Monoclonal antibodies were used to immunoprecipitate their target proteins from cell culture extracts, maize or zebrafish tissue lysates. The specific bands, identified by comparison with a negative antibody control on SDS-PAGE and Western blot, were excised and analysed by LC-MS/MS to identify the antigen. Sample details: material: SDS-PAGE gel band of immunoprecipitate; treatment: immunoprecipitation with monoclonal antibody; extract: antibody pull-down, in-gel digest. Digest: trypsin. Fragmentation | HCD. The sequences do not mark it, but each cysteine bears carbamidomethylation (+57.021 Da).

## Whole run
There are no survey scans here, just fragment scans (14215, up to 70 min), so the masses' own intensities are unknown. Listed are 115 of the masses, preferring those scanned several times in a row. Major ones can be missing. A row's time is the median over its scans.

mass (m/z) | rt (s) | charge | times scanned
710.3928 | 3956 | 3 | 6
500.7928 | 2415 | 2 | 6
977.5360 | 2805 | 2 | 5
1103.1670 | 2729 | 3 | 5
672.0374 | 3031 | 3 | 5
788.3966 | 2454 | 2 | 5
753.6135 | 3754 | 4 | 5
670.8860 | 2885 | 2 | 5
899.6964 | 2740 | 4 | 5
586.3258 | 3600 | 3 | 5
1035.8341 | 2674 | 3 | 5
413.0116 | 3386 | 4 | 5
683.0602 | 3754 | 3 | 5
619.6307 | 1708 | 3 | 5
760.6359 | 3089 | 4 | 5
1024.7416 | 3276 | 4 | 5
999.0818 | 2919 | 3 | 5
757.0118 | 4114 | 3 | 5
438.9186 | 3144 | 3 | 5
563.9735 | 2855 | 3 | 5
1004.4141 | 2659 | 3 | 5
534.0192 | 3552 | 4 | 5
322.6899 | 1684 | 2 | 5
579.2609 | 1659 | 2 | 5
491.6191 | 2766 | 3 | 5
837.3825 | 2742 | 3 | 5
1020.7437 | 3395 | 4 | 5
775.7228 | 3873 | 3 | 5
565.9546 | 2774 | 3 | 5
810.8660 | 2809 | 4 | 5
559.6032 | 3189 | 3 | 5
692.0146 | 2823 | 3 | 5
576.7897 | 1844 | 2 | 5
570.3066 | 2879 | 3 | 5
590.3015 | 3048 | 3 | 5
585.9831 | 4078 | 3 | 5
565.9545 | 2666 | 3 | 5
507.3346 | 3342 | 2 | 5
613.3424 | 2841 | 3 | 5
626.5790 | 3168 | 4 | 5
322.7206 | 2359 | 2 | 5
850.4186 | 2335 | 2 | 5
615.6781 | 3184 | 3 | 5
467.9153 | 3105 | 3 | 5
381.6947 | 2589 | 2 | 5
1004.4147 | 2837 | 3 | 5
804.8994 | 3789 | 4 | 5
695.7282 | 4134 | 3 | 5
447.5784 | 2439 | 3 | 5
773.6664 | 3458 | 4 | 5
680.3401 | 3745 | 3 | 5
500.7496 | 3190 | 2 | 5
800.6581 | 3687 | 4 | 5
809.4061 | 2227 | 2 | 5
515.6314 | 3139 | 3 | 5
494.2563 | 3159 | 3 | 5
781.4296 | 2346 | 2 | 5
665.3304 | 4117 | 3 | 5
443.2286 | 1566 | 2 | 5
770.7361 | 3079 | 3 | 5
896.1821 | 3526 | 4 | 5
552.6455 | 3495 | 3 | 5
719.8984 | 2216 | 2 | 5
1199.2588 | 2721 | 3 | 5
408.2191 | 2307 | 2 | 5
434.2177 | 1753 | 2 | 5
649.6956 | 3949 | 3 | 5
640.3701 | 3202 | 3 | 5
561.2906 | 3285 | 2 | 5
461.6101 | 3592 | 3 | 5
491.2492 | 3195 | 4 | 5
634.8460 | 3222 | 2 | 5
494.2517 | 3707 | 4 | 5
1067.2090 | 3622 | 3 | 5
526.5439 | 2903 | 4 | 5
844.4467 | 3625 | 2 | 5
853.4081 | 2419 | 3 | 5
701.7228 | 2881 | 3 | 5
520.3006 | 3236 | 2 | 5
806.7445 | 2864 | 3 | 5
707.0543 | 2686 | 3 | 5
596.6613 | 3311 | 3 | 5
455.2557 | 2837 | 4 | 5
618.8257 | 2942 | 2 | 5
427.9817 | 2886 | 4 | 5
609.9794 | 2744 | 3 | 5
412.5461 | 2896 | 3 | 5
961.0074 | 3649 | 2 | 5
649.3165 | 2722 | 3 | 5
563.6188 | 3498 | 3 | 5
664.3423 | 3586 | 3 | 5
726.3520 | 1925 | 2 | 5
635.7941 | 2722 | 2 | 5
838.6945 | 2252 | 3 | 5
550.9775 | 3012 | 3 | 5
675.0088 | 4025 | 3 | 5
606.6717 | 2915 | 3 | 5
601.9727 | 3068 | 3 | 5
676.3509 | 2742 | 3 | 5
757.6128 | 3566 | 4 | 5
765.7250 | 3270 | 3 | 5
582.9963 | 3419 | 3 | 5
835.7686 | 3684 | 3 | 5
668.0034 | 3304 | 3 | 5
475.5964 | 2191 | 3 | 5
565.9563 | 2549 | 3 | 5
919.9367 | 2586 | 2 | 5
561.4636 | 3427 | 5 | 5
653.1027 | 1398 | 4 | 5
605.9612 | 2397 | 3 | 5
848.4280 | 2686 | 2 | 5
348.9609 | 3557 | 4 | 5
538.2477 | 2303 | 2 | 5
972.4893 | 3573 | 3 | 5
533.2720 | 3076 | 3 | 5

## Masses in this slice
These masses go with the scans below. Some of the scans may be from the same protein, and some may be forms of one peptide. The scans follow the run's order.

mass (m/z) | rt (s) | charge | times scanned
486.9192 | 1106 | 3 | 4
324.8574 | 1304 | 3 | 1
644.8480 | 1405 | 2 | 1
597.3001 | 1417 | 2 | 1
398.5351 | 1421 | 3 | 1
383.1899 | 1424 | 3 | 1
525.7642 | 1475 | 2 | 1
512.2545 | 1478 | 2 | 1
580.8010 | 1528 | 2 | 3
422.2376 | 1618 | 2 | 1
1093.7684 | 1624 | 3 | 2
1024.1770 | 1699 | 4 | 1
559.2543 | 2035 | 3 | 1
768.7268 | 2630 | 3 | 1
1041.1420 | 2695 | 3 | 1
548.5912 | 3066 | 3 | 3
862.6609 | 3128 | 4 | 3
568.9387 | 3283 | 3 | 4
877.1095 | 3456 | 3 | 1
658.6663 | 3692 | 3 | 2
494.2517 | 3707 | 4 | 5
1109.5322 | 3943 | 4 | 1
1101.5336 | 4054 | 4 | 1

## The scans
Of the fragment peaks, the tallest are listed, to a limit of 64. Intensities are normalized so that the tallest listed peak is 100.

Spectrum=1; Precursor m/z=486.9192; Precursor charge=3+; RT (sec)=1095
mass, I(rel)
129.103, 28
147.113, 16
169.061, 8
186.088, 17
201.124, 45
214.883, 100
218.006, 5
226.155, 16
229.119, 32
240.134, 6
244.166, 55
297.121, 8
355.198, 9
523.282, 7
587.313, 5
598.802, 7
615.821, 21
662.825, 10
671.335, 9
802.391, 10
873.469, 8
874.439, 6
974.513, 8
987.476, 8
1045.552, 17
Candidate: VEGQATDEKKEPK
Confidence in the match: 99%
Protein: SWI/SNF complex subunit SMARCC2 (SMARCC2, Q8TAQ2, Homo sapiens)
Fragment matches: y1-H2O = 129.103, y1 = 147.113, int. GQ = 186.088, a2 = 201.124, y2-H2O = 226.155, b2 = 229.119, y2 = 244.166, y3-H2O = 355.198, y9++ = 523.282, y10++ = 587.313, y11++ = 615.821, y12-H2O++ = 671.335, y7 = 873.469, y8 = 974.513, y9 = 1045.552

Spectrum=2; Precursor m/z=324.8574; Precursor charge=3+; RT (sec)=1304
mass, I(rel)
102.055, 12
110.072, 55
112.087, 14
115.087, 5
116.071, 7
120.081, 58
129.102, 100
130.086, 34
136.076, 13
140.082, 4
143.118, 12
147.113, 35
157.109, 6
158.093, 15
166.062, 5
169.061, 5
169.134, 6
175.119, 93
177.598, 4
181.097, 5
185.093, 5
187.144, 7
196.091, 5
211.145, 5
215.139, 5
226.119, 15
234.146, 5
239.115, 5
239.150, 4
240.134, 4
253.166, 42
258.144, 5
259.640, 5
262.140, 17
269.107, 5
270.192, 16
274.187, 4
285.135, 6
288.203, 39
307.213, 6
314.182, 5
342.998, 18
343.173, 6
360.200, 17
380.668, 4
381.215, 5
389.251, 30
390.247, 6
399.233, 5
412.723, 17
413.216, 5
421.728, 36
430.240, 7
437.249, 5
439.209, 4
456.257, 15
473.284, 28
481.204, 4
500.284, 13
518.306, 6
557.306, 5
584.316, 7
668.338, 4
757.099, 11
Candidate: LREGQTLR
Confidence in the match: 99%
Protein: HCLS1-associated protein X-1 (HAX1, O00165, Homo sapiens)
Fragment matches: immonium E = 102.055, immonium R-NH3 = 112.087, y1-H2O = 157.109, y1-NH3 = 158.093, y1 = 175.119, b2-NH3 = 253.166, b2 = 270.192, y2 = 288.203, int. REG = 343.173, y3 = 389.251, b3 = 399.233, y7-NH3++ = 421.728, y7++ = 430.240, b4 = 456.257, y4-NH3 = 500.284, y5-NH3 = 557.306, b5 = 584.316, b6-NH3 = 668.338

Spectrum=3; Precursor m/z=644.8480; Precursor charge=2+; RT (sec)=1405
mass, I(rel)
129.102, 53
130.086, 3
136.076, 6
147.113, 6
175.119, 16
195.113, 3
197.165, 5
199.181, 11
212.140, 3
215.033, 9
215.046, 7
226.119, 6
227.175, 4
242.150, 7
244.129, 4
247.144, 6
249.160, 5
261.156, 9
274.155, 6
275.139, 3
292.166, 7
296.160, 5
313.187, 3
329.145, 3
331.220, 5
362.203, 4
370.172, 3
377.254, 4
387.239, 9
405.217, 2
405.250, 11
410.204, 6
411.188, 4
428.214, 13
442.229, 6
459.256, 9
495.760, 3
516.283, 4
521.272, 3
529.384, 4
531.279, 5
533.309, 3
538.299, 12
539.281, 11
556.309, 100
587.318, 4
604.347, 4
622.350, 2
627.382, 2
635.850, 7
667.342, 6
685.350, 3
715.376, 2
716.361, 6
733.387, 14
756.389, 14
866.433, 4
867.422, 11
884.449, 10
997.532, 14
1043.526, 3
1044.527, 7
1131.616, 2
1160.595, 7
Candidate: KYIQAEPPTNK
Confidence in the match: 99%
Protein: SWI/SNF complex subunit SMARCC2 (SMARCC2, Q8TAQ2, Homo sapiens)
Fragment matches: y1-H2O = 129.102, y1-NH3 = 130.086, immonium Y = 136.076, y1 = 147.113, int. PP = 195.113, int. IQ = 242.150, y2-NH3 = 244.129, y2 = 261.156, b2-H2O = 274.155, b2-NH3 = 275.139, b2 = 292.166, int. PPT = 296.160, int. IQA = 313.187, int. QAE = 329.145, y3 = 362.203, a3 = 377.254, b3-H2O = 387.239, int. YIQ = 405.217, b3 = 405.250, int. PPTN = 410.204, y4-NH3 = 442.229, y4 = 459.256, b4-NH3 = 516.283, b4 = 533.309, y5-H2O = 538.299, y5-NH3 = 539.281, y5 = 556.309, b5-NH3 = 587.318, b5 = 604.347, parent-H2O++ = 635.850, y6-H2O = 667.342, y6 = 685.350, b6-H2O = 715.376, b6-NH3 = 716.361, b6 = 733.387, y7 = 756.389, y8-H2O = 866.433, y8-NH3 = 867.422, y8 = 884.449, y9 = 997.532, y10 = 1160.595

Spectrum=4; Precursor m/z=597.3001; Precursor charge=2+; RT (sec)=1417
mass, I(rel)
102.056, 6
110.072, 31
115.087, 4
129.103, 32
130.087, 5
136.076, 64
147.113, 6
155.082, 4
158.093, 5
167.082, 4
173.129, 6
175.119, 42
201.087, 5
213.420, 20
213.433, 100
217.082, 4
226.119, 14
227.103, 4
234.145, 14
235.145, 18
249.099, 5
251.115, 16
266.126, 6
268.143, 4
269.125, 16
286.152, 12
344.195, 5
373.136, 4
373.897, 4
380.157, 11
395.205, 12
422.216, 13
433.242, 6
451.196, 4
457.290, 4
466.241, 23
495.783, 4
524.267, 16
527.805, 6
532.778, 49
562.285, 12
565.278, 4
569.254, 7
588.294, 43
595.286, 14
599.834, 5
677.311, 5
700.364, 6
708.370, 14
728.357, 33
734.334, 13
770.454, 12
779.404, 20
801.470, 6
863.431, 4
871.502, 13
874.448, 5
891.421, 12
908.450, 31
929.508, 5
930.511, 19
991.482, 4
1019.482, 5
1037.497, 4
Candidate: EREALEYQR
Confidence in the match: 99%
Protein: SWI/SNF complex subunit SMARCC2 (SMARCC2, Q8TAQ2, Homo sapiens)
Fragment matches: a1 = 102.056, immonium Y = 136.076, y1-NH3 = 158.093, y1 = 175.119, int. EA = 201.087, b2-H2O = 268.143, b2-NH3 = 269.125, b2 = 286.152, y3 = 466.241, y8-NH3++ = 524.267, y8++ = 532.778, parent-H2O++ = 588.294, y4 = 595.286, a6 = 700.364, y5 = 708.370, b6 = 728.357, y6 = 779.404, a7 = 863.431, b7 = 891.421, y7 = 908.450, a8 = 991.482, b8 = 1019.482

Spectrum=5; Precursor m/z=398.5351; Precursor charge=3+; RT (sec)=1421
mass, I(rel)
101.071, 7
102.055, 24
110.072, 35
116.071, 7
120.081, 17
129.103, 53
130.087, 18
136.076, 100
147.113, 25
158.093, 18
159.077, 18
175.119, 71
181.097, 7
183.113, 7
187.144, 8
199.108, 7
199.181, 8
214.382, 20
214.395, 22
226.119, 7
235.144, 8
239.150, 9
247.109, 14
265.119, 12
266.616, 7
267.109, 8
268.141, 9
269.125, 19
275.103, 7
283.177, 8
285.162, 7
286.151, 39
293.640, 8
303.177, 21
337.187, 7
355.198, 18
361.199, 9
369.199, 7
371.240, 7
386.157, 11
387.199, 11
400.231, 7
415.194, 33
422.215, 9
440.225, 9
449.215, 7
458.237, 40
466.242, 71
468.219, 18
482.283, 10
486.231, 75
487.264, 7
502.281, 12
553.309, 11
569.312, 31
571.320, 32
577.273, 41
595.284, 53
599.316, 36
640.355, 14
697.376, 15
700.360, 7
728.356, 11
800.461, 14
The same neutral mass as scan 4, in a different charge state and at about the same time. Shared peaks include that scan's b2, b6, y1, y3 and y4.
Candidate: EREALEYQR
Confidence in the match: 99%
Protein: SWI/SNF complex subunit SMARCC2 (SMARCC2, Q8TAQ2, Homo sapiens)
Fragment matches: immonium Q = 101.071, a1 = 102.055, immonium Y = 136.076, y1-NH3 = 158.093, y1 = 175.119, b2-H2O = 268.141, b2-NH3 = 269.125, b2 = 286.151, y2 = 303.177, a3 = 387.199, b3 = 415.194, y3-NH3 = 449.215, a4 = 458.237, y3 = 466.242, b4-H2O = 468.219, b4 = 486.231, a5 = 571.320, y4-H2O = 577.273, y4 = 595.284, b5 = 599.316, a6 = 700.360, b6 = 728.356

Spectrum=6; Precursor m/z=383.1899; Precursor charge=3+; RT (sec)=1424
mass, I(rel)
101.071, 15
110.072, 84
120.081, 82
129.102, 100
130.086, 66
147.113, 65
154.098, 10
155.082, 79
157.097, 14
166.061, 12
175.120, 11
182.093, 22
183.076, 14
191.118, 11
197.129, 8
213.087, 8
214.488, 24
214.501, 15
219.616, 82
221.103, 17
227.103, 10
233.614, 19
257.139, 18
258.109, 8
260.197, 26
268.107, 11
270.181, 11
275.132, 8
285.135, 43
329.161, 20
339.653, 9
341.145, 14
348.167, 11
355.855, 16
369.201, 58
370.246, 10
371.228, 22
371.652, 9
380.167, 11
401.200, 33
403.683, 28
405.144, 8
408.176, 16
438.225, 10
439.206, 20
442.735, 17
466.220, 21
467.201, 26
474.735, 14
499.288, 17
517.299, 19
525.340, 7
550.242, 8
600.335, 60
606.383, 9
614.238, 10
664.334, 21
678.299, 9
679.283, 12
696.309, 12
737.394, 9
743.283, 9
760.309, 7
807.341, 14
Candidate: QAFHM[+15.9949]EQLK
Confidence in the match: 99%
Protein: SWI/SNF complex subunit SMARCC2 (SMARCC2, Q8TAQ2, Homo sapiens)
Fragment matches: a1 = 101.071, immonium H = 110.072, immonium F = 120.081, y1-H2O = 129.102, y1-NH3 = 130.086, y1 = 147.113, b2-H2O = 182.093, b2-NH3 = 183.076, b4-H2O++ = 233.614, int. FH-CO = 257.139, int. EQ = 258.109, y2 = 260.197, int. FH = 285.135, b3-H2O = 329.161, y6-CH4SO++ = 369.201, y3-H2O = 370.246, y3-NH3 = 371.228, b6-H2O++ = 371.652, y6++ = 401.200, int. M[+15.9949]EQ = 405.144, y7-CH4SO++ = 442.735, b4-H2O = 466.220, b4-NH3 = 467.201, y7++ = 474.735, y4-H2O = 499.288, y4 = 517.299, y5-CH4SO = 600.335, b5-NH3 = 614.238, y5 = 664.334, b6-CH4SO = 696.309, y6-CH4SO = 737.394, b6-NH3 = 743.283, b6 = 760.309

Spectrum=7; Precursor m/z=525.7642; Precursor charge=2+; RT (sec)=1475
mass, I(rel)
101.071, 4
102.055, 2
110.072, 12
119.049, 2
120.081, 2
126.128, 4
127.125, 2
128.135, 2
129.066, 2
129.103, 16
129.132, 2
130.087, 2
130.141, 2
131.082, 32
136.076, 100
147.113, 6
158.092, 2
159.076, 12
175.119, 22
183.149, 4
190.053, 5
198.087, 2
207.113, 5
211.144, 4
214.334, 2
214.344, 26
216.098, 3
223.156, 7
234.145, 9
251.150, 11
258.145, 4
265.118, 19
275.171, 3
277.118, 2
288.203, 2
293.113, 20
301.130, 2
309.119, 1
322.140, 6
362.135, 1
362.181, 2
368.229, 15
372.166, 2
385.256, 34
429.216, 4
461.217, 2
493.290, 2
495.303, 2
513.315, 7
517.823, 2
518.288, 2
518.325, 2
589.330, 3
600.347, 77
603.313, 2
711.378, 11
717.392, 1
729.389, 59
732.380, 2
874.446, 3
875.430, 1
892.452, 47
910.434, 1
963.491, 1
Candidate: SAYESQPIR
Confidence in the match: 99%
Protein: Small ribosomal subunit protein mS39 (PTCD3, Q96EY7, Homo sapiens)
Fragment matches: immonium Q = 101.071, immonium E = 102.055, a2 = 131.082, immonium Y = 136.076, y1-NH3 = 158.092, b2 = 159.076, y1 = 175.119, int. PI-CO = 183.149, int. SQ-H2O = 198.087, int. PI = 211.144, int. SQ = 216.098, int. YE-CO = 265.118, y2 = 288.203, int. YE = 293.113, b3 = 322.140, y3-NH3 = 368.229, y3 = 385.256, y4-H2O = 495.303, y4 = 513.315, y5 = 600.347, y6-H2O = 711.378, y6 = 729.389, y7-H2O = 874.446, y7-NH3 = 875.430, y7 = 892.452, y8 = 963.491

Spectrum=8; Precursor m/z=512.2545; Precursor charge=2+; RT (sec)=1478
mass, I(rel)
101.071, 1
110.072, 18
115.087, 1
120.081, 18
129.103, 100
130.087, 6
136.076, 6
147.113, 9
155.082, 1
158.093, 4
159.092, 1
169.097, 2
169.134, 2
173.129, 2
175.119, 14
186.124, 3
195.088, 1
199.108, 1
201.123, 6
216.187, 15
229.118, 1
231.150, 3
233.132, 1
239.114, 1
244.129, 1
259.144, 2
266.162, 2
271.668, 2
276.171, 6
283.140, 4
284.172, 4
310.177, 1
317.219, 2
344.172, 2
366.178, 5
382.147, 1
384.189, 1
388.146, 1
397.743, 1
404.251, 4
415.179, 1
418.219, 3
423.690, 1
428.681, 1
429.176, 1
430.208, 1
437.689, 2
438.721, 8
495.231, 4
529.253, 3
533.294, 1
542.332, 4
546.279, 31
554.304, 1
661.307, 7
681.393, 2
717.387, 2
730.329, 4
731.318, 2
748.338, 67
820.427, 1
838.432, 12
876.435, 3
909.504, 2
Candidate: FKSDQGWR
Confidence in the match: 99%
Protein: SWI/SNF complex subunit SMARCC2 (SMARCC2, Q8TAQ2, Homo sapiens)
Fragment matches: immonium Q = 101.071, immonium F = 120.081, y1-NH3 = 158.093, immonium W = 159.092, y1 = 175.119, b2-NH3 = 259.144, b2 = 276.171, y2-NH3 = 344.172, int. SDQG = 388.146, y3 = 418.219, y7-NH3++ = 430.208, y7++ = 438.721, y4-NH3 = 529.253, y4 = 546.279, y5 = 661.307, y6-H2O = 730.329, y6-NH3 = 731.318, y6 = 748.338, y7 = 876.435

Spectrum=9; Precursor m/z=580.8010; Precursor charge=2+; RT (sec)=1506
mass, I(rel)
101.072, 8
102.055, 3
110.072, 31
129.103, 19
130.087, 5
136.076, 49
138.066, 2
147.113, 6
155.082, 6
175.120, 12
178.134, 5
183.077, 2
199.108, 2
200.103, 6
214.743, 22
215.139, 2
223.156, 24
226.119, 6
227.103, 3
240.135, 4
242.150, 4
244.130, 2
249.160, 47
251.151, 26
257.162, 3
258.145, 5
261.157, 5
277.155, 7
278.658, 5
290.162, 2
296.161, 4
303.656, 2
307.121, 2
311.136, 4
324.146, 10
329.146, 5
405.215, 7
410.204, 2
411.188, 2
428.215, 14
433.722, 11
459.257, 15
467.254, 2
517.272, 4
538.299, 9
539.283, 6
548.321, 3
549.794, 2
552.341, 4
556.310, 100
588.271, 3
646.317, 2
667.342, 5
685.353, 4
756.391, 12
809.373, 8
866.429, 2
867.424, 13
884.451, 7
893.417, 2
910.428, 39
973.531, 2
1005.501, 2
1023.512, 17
Against scan 3, this peptide measures about 128.09 Da lighter. The peaks in common include that scan's y1, y2, y4, y5, y6, y7 and y8. Shifted by that mass: that scan's b3 to 277.155 (b2 here), b4 to 405.215 (b3 here).
Candidate: YIQAEPPTNK
Confidence in the match: 99%
Protein: SWI/SNF complex subunit SMARCC2 (SMARCC2, Q8TAQ2, Homo sapiens)
Fragment matches: immonium Q = 101.072, immonium E = 102.055, y1-H2O = 129.103, y1-NH3 = 130.087, immonium Y = 136.076, y1 = 147.113, int. PT = 199.108, int. QA = 200.103, int. EP = 227.103, int. IQ = 242.150, y2-NH3 = 244.130, a2 = 249.160, y2 = 261.157, b2 = 277.155, y5++ = 278.658, int. PPT = 296.161, int. QAE-H2O = 311.136, int. QAE = 329.146, b3 = 405.215, int. PPTN = 410.204, y8-H2O++ = 433.722, y4 = 459.257, y5-H2O = 538.299, y5-NH3 = 539.283, y5 = 556.310, b5-NH3 = 588.271, y6-H2O = 667.342, y6 = 685.353, y7 = 756.391, y8-NH3 = 867.424, y8 = 884.451

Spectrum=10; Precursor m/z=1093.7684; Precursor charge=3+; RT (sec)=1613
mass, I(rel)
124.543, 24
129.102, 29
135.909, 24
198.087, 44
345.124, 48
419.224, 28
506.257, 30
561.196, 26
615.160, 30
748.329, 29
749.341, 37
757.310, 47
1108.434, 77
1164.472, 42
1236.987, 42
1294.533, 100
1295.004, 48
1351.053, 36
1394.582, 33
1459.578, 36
Candidate: GGTM[+15.9949]TDLDEQEDESMETTGKDEDENSTGNK
Confidence in the match: 90%
Protein: SWI/SNF complex subunit SMARCC2 (SMARCC2, Q8TAQ2, Homo sapiens)
Fragment matches: y1-H2O = 129.102, b3-H2O = 198.087, b4-H2O = 345.124, y4 = 419.224, y5 = 506.257, b6-H2O = 561.196, y14++ = 748.329, y7 = 749.341, y10 = 1108.434, y22++ = 1236.987, y24++ = 1351.053, y13 = 1394.582

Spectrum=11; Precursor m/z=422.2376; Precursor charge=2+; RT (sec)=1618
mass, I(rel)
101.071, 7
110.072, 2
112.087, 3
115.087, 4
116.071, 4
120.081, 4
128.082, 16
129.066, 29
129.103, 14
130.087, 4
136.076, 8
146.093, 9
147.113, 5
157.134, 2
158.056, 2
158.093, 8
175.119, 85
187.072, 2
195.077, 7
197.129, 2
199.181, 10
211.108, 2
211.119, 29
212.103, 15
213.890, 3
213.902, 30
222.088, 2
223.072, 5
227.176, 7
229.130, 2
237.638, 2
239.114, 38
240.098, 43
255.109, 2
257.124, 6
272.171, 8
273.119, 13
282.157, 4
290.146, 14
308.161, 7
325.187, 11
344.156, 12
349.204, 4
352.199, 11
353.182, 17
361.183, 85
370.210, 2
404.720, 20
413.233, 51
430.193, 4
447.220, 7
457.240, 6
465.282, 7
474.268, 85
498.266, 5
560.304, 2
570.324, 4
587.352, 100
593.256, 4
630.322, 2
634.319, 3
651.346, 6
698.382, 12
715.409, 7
Candidate: QQLLADR
Confidence in the match: 99%
Protein: SWI/SNF complex subunit SMARCC2 (SMARCC2, Q8TAQ2, Homo sapiens)
Fragment matches: a1 = 101.071, immonium R-NH3 = 112.087, y1-NH3 = 158.093, y1 = 175.119, int. AD = 187.072, int. LL-CO = 199.181, int. LL = 227.176, a2 = 229.130, y4++ = 237.638, b2-H2O = 239.114, b2-NH3 = 240.098, b2 = 257.124, y2-NH3 = 273.119, y2 = 290.146, y3-NH3 = 344.156, y6-H2O++ = 349.204, b3-H2O = 352.199, b3-NH3 = 353.182, y3 = 361.183, b3 = 370.210, parent-H2O++ = 413.233, y4-NH3 = 457.240, b4-H2O = 465.282, y4 = 474.268, y5-NH3 = 570.324, y5 = 587.352, b6-H2O = 651.346, y6-NH3 = 698.382, y6 = 715.409

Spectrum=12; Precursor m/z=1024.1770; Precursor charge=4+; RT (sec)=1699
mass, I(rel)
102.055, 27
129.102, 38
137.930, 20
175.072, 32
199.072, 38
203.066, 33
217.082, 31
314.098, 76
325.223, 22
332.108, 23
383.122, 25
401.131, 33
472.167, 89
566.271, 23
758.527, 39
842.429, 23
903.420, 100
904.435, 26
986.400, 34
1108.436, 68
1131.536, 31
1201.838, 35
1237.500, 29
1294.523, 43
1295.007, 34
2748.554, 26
Candidate: DSESAPVKGGTM[+15.9949]TDLDEQEDESMETTGKDEDENSTGNK selected as M+1
Confidence in the match: 55%
Other possibilities: none of these [45%]
Protein: SWI/SNF complex subunit SMARCC2 (SMARCC2, Q8TAQ2, Homo sapiens), if the peptide is right
Fragment matches: immonium E = 102.055, y1-H2O = 129.102, a2 = 175.072, int. SE-H2O = 199.072, b2 = 203.066, int. SE = 217.082, b3-H2O = 314.098, int. PVK = 325.223, b3 = 332.108, b4-H2O = 401.131, b5-H2O = 472.167, y18++ = 986.400, y10 = 1108.436, y33+++ = 1201.838

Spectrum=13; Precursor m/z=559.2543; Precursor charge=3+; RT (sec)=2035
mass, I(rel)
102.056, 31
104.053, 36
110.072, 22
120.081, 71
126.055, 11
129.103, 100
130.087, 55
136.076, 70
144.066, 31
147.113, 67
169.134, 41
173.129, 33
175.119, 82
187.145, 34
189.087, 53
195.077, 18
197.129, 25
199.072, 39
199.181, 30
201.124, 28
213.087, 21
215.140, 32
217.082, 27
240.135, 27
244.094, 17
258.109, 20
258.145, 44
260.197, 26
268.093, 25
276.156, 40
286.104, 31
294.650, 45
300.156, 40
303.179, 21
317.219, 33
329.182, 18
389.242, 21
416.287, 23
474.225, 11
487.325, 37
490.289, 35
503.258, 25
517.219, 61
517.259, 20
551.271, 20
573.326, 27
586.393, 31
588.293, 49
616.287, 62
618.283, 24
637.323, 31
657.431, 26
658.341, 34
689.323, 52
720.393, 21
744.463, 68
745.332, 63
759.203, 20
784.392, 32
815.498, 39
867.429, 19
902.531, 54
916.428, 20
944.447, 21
Candidate: MDRNVEM[+15.9949]FM[+15.9949]TIEK
Confidence in the match: 99%
Protein: SWI/SNF complex subunit SMARCC2 (SMARCC2, Q8TAQ2, Homo sapiens)
Fragment matches: immonium E = 102.056, immonium M = 104.053, immonium F = 120.081, y1-H2O = 129.103, y1-NH3 = 130.087, y1 = 147.113, y2-H2O = 258.145, y2 = 276.156, y3 = 389.242, y4 = 490.289, b4 = 517.219, y5-CH4SO = 573.326, a5 = 588.293, b5 = 616.287, y5 = 637.323, y6-CH4SO = 720.393, b6 = 745.332, y6 = 784.392, y7-CH4SO = 867.429

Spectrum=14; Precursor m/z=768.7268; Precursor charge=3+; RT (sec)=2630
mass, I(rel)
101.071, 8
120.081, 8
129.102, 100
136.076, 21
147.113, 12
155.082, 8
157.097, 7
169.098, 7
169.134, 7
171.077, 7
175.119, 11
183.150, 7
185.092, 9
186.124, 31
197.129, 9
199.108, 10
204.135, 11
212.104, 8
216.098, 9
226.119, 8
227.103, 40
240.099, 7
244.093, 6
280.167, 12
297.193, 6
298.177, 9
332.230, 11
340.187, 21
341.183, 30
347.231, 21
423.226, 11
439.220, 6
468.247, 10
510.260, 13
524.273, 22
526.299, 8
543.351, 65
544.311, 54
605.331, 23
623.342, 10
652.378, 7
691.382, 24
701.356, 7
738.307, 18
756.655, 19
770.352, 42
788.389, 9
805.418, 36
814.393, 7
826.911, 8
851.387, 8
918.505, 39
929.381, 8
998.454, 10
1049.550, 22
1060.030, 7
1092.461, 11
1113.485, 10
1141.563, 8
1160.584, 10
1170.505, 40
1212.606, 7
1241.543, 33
Candidate: GKPELQTSASQQMLNFPDKGK
Confidence in the match: 90%
Protein: a variant or close relative of SWI/SNF complex subunit SMARCC2 (SMARCC2, Q8TAQ2, Homo sapiens)
Fragment matches: immonium Q = 101.071, immonium F = 120.081, y1-H2O = 129.102, y1 = 147.113, b2-NH3 = 169.098, b2 = 186.124, y2 = 204.135, y3 = 332.230, int. PEL = 340.187, int. PDK = 341.183, int. PELQ = 468.247, y5-H2O = 526.299, y5 = 544.311, y6 = 691.382, y7-NH3 = 788.389, y7 = 805.418, y8 = 918.505, y9 = 1049.550, y19++ = 1060.030, y10-NH3 = 1160.584

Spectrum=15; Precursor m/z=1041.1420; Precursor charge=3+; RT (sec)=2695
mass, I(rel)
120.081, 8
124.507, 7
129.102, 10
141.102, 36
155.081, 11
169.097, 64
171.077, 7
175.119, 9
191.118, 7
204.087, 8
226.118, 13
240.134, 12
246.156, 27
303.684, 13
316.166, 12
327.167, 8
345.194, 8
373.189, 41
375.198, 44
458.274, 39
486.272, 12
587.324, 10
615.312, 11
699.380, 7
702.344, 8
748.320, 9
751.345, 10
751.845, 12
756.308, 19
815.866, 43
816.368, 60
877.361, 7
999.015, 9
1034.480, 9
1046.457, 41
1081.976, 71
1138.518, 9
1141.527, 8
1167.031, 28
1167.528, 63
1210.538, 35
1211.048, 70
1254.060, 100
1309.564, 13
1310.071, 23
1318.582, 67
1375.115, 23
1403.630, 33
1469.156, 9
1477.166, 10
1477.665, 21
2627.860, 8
Candidate: PAFGLESSGIAGTTSDEPERIEESGNDEAR
Confidence in the match: 99%
Protein: SWI/SNF complex subunit SMARCC2 (SMARCC2, Q8TAQ2, Homo sapiens)
Fragment matches: immonium F = 120.081, a2 = 141.102, b2 = 169.097, y1 = 175.119, y2 = 246.156, b3 = 316.166, a4 = 345.194, b4 = 373.189, y3 = 375.198, a5 = 458.274, b5 = 486.272, b6 = 615.312, b7 = 702.344, y7 = 748.320, y13++ = 751.345, y13++ isotope = 751.845, y14++ = 815.866, y14++ isotope = 816.368, y8 = 877.361, y19++ = 1046.457, y20++ = 1081.976, y21++ = 1138.518, y22++ = 1167.031, y22++ isotope = 1167.528, y23++ = 1210.538, y23++ isotope = 1211.048, y24++ = 1254.060, y25-H2O++ = 1309.564, y25-NH3++ = 1310.071, y25++ = 1318.582, y26++ = 1375.115, y27++ = 1403.630, y28++ = 1477.166, y28++ isotope = 1477.665

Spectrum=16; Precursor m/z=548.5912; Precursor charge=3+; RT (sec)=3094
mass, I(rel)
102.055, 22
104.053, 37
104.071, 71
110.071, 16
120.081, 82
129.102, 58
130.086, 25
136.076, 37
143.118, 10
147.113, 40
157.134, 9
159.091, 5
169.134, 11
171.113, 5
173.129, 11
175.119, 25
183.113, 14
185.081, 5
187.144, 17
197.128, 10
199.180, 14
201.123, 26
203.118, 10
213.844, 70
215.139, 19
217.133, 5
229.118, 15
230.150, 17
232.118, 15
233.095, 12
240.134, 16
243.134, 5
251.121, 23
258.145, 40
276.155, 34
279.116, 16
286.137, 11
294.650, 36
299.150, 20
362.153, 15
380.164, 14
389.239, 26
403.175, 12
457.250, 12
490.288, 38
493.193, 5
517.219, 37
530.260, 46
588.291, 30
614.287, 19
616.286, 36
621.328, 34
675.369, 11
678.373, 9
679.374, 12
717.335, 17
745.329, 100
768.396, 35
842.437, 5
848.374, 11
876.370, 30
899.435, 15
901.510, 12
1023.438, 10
Relative to scan 13, the neutral mass is about 31.99 Da lighter. Recurring here: scan 13's b4, b5, b6, y1, y2, y3 and y4.
Candidate: MDRNVEMFMTIEK
Confidence in the match: 99%
Protein: SWI/SNF complex subunit SMARCC2 (SMARCC2, Q8TAQ2, Homo sapiens)
Fragment matches: immonium E = 102.055, immonium M = 104.053, immonium F = 120.081, y1-H2O = 129.102, y1-NH3 = 130.086, y1 = 147.113, int. TI-CO = 187.144, int. TI-H2O = 197.128, int. VE-CO = 201.123, int. TI = 215.139, int. VE = 229.118, int. MT = 233.095, int. IE = 243.134, int. MF-CO = 251.121, y2-H2O = 258.145, y2 = 276.155, int. MF = 279.116, int. FMT-H2O = 362.153, int. FMT = 380.164, y3 = 389.239, b3 = 403.175, y4 = 490.288, b4 = 517.219, a5 = 588.291, b5 = 616.286, y5 = 621.328, a6 = 717.335, b6 = 745.329, y6 = 768.396, a7 = 848.374, b7 = 876.370, y7 = 899.435, b8 = 1023.438

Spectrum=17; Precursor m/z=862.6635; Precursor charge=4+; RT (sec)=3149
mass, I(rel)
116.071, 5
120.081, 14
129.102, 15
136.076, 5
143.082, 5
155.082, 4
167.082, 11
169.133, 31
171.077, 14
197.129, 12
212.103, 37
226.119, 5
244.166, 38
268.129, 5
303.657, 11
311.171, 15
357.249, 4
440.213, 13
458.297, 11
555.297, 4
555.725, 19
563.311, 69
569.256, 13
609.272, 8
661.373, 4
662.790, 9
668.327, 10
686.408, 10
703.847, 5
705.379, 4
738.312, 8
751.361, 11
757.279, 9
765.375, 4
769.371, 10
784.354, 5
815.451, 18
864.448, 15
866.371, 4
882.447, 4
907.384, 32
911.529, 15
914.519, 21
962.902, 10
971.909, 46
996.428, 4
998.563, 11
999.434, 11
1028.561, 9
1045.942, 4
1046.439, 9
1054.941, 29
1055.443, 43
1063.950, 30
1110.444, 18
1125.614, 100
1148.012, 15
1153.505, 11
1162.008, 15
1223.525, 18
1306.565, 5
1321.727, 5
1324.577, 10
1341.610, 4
Candidate: GHREEEQEDLTKDMDEPSPVPNVEEVTLPK
Confidence in the match: 99%
Protein: SWI/SNF complex subunit SMARCC2 (SMARCC2, Q8TAQ2, Homo sapiens)
Fragment matches: y1-H2O = 129.102, int. PV-CO = 169.133, int. PV = 197.129, int. PN = 212.103, y2 = 244.166, int. VPN = 311.171, y3 = 357.249, int. PNVE = 440.213, y4 = 458.297, b9++ = 555.725, y10++ = 563.311, int. PNVEE = 569.256, b5 = 609.272, y12++ = 661.373, b11++ = 662.790, int. PNVEEV = 668.327, y6 = 686.408, b6 = 738.312, b13++ = 784.354, y7 = 815.451, b7 = 866.371, b15++ = 907.384, y8 = 914.519, b16-H2O++ = 962.902, b16++ = 971.909, y9 = 1028.561, b18-H2O++ = 1054.941, b18-NH3++ = 1055.443, b18++ = 1063.950, b9 = 1110.444, y10 = 1125.614, b20-NH3++ = 1153.505, b20++ = 1162.008, b10 = 1223.525, b11-H2O = 1306.565, y12 = 1321.727, b11 = 1324.577

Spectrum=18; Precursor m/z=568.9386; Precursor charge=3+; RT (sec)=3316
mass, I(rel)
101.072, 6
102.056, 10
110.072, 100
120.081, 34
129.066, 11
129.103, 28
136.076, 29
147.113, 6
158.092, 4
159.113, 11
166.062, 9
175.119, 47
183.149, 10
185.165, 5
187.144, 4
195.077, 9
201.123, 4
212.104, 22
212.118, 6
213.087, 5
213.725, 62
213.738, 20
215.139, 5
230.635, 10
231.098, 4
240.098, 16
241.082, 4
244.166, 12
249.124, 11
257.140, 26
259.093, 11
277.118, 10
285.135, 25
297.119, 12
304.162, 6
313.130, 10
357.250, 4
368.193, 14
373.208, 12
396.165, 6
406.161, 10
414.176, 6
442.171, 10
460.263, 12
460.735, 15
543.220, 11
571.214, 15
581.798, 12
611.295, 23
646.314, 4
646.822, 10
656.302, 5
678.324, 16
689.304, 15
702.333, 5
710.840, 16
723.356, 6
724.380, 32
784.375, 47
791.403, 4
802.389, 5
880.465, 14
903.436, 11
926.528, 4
Candidate: HFEELETIMDRER
Confidence in the match: 99%
Protein: SWI/SNF complex subunit SMARCC2 (SMARCC2, Q8TAQ2, Homo sapiens)
Fragment matches: immonium E = 102.056, immonium H = 110.072, immonium F = 120.081, y1-NH3 = 158.092, y1 = 175.119, int. TI-CO = 187.144, int. ET-H2O = 213.087, int. TI = 215.139, y3++ = 230.635, int. ET = 231.098, int. EE-H2O = 241.082, int. FE-CO = 249.124, a2 = 257.140, int. EE = 259.093, int. FE = 277.118, b2 = 285.135, y2 = 304.162, b3-H2O = 396.165, int. FEE = 406.161, b3 = 414.176, y3 = 460.263, y7++ = 460.735, b4 = 543.220, y9++ = 581.798, y10++ = 646.314, b5 = 656.302, y5-NH3 = 689.304, y11-NH3++ = 702.333, y11++ = 710.840, y12++ = 784.375, y6-NH3 = 802.389, y7-NH3 = 903.436

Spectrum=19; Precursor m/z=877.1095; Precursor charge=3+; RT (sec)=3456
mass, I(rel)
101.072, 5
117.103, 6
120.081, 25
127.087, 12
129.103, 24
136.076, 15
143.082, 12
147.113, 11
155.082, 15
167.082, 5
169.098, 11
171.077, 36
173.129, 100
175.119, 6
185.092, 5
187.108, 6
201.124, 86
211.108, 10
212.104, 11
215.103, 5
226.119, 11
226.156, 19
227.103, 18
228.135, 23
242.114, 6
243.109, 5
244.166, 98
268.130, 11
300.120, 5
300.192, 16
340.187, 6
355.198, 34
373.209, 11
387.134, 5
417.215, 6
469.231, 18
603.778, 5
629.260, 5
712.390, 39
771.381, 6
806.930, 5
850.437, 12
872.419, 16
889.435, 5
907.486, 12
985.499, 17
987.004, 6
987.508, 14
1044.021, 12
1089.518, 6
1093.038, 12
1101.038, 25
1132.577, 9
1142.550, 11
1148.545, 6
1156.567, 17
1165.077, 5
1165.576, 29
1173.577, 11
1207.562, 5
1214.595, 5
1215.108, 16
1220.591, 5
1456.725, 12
Candidate: SLVQ[+0.9840]NNCLSRPNIFLCPEIEPK
Confidence in the match: 55%
Other possibilities: SLVQN[+0.9840]NCLSRPNIFLCPEIEPK [40%]
The site of the modification is ambiguous.
Protein: SWI/SNF complex subunit SMARCC2 (SMARCC2, Q8TAQ2, Homo sapiens)
Fragment matches (best match): immonium F = 120.081, y1-H2O = 129.103, y1 = 147.113, a2 = 173.129, y3++ = 187.108, b2 = 201.124, int. PN = 212.104, y2-H2O = 226.156, int. PE = 227.103, int. NI = 228.135, y2 = 244.166, b3 = 300.192, int. PEI = 340.187, y3-H2O = 355.198, y3 = 373.209, int. CPE = 387.134, int. PEIE = 469.231, y6 = 712.390, y13++ = 806.930, y7 = 872.419, y8 = 985.499, y16++ = 987.004, y16++ isotope = 987.508, y17++ = 1044.021, y18++ = 1101.038, y9 = 1132.577, y19-H2O++ = 1156.567, y19++ = 1165.576, b10 = 1173.577, y20++ = 1215.108

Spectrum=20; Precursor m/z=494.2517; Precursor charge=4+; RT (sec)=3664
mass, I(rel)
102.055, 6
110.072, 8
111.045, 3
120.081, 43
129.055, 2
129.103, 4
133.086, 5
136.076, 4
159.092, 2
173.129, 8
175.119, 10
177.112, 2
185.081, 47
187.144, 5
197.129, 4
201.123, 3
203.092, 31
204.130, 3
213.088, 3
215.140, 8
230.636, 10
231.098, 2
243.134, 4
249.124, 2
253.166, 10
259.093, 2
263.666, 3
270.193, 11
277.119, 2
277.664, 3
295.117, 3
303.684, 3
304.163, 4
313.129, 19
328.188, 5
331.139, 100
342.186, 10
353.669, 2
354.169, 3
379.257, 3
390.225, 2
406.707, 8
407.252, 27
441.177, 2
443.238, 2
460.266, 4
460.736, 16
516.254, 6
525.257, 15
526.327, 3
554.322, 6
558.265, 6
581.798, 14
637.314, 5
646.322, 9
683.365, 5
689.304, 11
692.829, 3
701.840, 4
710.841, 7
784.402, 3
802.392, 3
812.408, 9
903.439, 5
Compared with scan 18, the neutral mass is about 269.18 Da heavier. Recurring here: that scan's y1, y2, y3, y3++, y7++, y9++, y10++ and y11++. Shifted by that mass: scan 18's b2 to 554.322 (b4 here), b3 to 683.365 (b5 here), b4 to 812.408 (b6 here).
Candidate: LRHFEELETIMDRER
Confidence in the match: 99%
Protein: SWI/SNF complex subunit SMARCC2 (SMARCC2, Q8TAQ2, Homo sapiens)
Fragment matches: immonium E = 102.055, immonium H = 110.072, immonium F = 120.081, y1 = 175.119, int. TI-CO = 187.144, int. TI-H2O = 197.129, b3++ = 204.130, int. ET-H2O = 213.088, int. TI = 215.140, y3++ = 230.636, int. ET = 231.098, int. EL = 243.134, int. FE-CO = 249.124, b2-NH3 = 253.166, int. EE = 259.093, b2 = 270.193, int. FE = 277.119, b4++ = 277.664, y2 = 304.163, b5++ = 342.186, y5++ = 353.669, a3 = 379.257, b3-NH3 = 390.225, b6++ = 406.707, b3 = 407.252, y3-NH3 = 443.238, y3 = 460.266, y7++ = 460.736, y8-H2O++ = 516.254, y8++ = 525.257, a4 = 526.327, b4 = 554.322, y4-NH3 = 558.265, y9++ = 581.798, y10-H2O++ = 637.314, y10++ = 646.322, b5 = 683.365, y5-NH3 = 689.304, y11-H2O++ = 701.840, y11++ = 710.841, y6-NH3 = 802.392, b6 = 812.408, y7-NH3 = 903.439

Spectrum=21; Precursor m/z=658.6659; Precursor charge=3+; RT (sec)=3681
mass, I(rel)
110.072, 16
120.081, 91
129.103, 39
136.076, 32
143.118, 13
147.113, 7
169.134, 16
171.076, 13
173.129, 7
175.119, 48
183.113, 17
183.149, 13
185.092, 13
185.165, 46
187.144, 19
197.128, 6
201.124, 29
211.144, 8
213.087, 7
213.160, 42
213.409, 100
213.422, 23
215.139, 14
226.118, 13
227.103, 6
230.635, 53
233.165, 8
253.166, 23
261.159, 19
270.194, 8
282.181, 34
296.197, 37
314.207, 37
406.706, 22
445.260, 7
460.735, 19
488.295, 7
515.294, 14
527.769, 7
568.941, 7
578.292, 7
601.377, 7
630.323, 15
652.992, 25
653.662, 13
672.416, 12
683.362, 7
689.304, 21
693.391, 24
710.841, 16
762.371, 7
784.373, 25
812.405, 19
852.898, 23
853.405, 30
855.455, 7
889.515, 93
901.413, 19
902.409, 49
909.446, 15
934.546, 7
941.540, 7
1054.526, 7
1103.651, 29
The same neutral mass as scan 20, in a different charge state and at about the same time. Shared peaks include scan 20's b2, b5, b6, b6++, y1, y3++, y7++ and y11++.
Candidate: LRHFEELETIMDRER
Confidence in the match: 99%
Protein: SWI/SNF complex subunit SMARCC2 (SMARCC2, Q8TAQ2, Homo sapiens)
Fragment matches: immonium H = 110.072, immonium F = 120.081, y1 = 175.119, y3++ = 230.635, b2-NH3 = 253.166, b2 = 270.194, b6++ = 406.706, y7++ = 460.735, b8++ = 527.769, y13+++ = 568.941, b9++ = 578.292, parent-NH3+++ = 652.992, b5 = 683.362, y5-NH3 = 689.304, y11++ = 710.841, y12++ = 784.373, b6 = 812.405, y13++ = 852.898, y13++ isotope = 853.405, b8 = 1054.526

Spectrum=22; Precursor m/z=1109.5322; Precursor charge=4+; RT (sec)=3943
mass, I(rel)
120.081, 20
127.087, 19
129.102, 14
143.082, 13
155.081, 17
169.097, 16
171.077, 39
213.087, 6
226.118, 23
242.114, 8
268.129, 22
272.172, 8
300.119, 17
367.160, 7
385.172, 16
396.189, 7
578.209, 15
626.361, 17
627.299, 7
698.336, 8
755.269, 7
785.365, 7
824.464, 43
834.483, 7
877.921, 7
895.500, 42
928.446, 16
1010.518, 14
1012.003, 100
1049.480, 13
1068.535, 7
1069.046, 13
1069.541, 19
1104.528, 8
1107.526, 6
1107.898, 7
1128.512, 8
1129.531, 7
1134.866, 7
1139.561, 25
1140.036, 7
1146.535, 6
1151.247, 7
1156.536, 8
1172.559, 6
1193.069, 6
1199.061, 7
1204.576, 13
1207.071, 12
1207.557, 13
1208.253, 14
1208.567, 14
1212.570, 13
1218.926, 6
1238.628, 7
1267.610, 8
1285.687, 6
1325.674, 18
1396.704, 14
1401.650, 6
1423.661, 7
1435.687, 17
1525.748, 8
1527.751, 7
Candidate: DKQVLLHW[+31.9898]GYYPDSYDTWIPASEIEASVEDAPTPEKPR
Confidence in the match: 30%
Other possibilities: none of these [70%]
Protein: SWI/SNF complex subunit SMARCC2 (SMARCC2, Q8TAQ2, Homo sapiens), if the peptide is right
Fragment matches: int. PA = 169.097, int. PD = 213.087, b2-H2O = 226.118, y2 = 272.172, int. PDS = 300.119, int. PASE = 385.172, int. PDSYD = 578.209, y5 = 626.361, int. PASEIE = 627.299, y7 = 824.464, b7 = 834.483, y8 = 895.500, y9 = 1010.518, y19++ = 1012.003, y20++ = 1068.535, y30+++ = 1128.512, y10 = 1139.561, b31+++ = 1204.576, b19++ = 1207.071, y11 = 1238.628, y12 = 1325.674, y13 = 1396.704, b11 = 1435.687, y14 = 1525.748

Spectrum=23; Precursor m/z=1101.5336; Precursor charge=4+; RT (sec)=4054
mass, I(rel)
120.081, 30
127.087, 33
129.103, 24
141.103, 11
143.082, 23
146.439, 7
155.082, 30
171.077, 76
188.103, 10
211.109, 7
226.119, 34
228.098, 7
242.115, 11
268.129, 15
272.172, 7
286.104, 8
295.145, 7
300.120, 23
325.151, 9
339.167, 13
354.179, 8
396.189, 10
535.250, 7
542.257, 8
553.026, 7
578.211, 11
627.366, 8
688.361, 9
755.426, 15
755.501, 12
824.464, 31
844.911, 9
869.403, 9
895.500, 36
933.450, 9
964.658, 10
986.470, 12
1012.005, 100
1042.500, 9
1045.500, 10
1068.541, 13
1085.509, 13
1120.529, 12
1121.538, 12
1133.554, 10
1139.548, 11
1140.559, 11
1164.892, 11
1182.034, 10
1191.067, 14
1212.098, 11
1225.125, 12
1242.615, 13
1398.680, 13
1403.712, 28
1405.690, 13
Candidate: DKQVLLHWGYYPDSYDTWIPASEIEASVEDAPTPEKPR
Confidence in the match: 60%
Other possibilities: none of these [40%]
Protein: SWI/SNF complex subunit SMARCC2 (SMARCC2, Q8TAQ2, Homo sapiens), if the peptide is right
Fragment matches: b2-H2O = 226.119, y2 = 272.172, int. PDS = 300.120, b3-H2O = 354.179, int. PDSYD = 578.211, y7 = 824.464, y8 = 895.500, b15++ = 933.450, y19++ = 1012.005, y20++ = 1068.541, b19++ = 1191.067, y22++ = 1212.098, b11 = 1403.712

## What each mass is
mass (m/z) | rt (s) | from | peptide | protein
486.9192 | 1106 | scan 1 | VEGQATDEKKEPK | SMARCC2
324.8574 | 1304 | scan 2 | LREGQTLR | HAX1
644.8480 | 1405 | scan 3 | KYIQAEPPTNK | SMARCC2
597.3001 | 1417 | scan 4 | EREALEYQR | SMARCC2
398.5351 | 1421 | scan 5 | EREALEYQR | SMARCC2
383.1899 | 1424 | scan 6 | QAFHM[+15.9949]EQLK | SMARCC2
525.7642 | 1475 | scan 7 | SAYESQPIR | PTCD3
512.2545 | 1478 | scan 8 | FKSDQGWR | SMARCC2
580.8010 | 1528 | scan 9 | YIQAEPPTNK | SMARCC2
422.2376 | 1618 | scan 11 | QQLLADR | SMARCC2
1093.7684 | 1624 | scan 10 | GGTM[+15.9949]TDLDEQEDESMETTGKDEDENSTGNK | SMARCC2
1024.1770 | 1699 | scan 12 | DSESAPVKGGTM[+15.9949]TDLDEQEDESMETTGKDEDENSTGNK selected as M+1 (uncertain) | SMARCC2, if the peptide is right
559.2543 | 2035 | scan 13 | MDRNVEM[+15.9949]FM[+15.9949]TIEK | SMARCC2
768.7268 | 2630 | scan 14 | GKPELQTSASQQMLNFPDKGK | a variant or close relative of SMARCC2
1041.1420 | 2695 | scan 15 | PAFGLESSGIAGTTSDEPERIEESGNDEAR | SMARCC2
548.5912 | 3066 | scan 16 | MDRNVEMFMTIEK | SMARCC2
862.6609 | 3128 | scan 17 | GHREEEQEDLTKDMDEPSPVPNVEEVTLPK | SMARCC2
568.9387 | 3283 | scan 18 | HFEELETIMDRER | SMARCC2
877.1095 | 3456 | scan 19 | SLVQ[+0.9840]NNCLSRPNIFLCPEIEPK (site uncertain) | SMARCC2
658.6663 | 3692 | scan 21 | LRHFEELETIMDRER | SMARCC2
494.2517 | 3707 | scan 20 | LRHFEELETIMDRER | SMARCC2
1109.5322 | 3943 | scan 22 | DKQVLLHW[+31.9898]GYYPDSYDTWIPASEIEASVEDAPTPEKPR (only a guess) | SMARCC2, if the peptide is right
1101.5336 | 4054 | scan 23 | DKQVLLHWGYYPDSYDTWIPASEIEASVEDAPTPEKPR (uncertain) | SMARCC2, if the peptide is right

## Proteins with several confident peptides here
- Scans 1, 3, 4, 5, 6, 8, 9, 10, 11, 13, 14, 15, 16, 17, 18, 19, 20 and 21: 15 peptides of SWI/SNF complex subunit SMARCC2 (SMARCC2, Q8TAQ2, Homo sapiens) or of its close relatives. Scans 12, 22 and 23 may belong here too.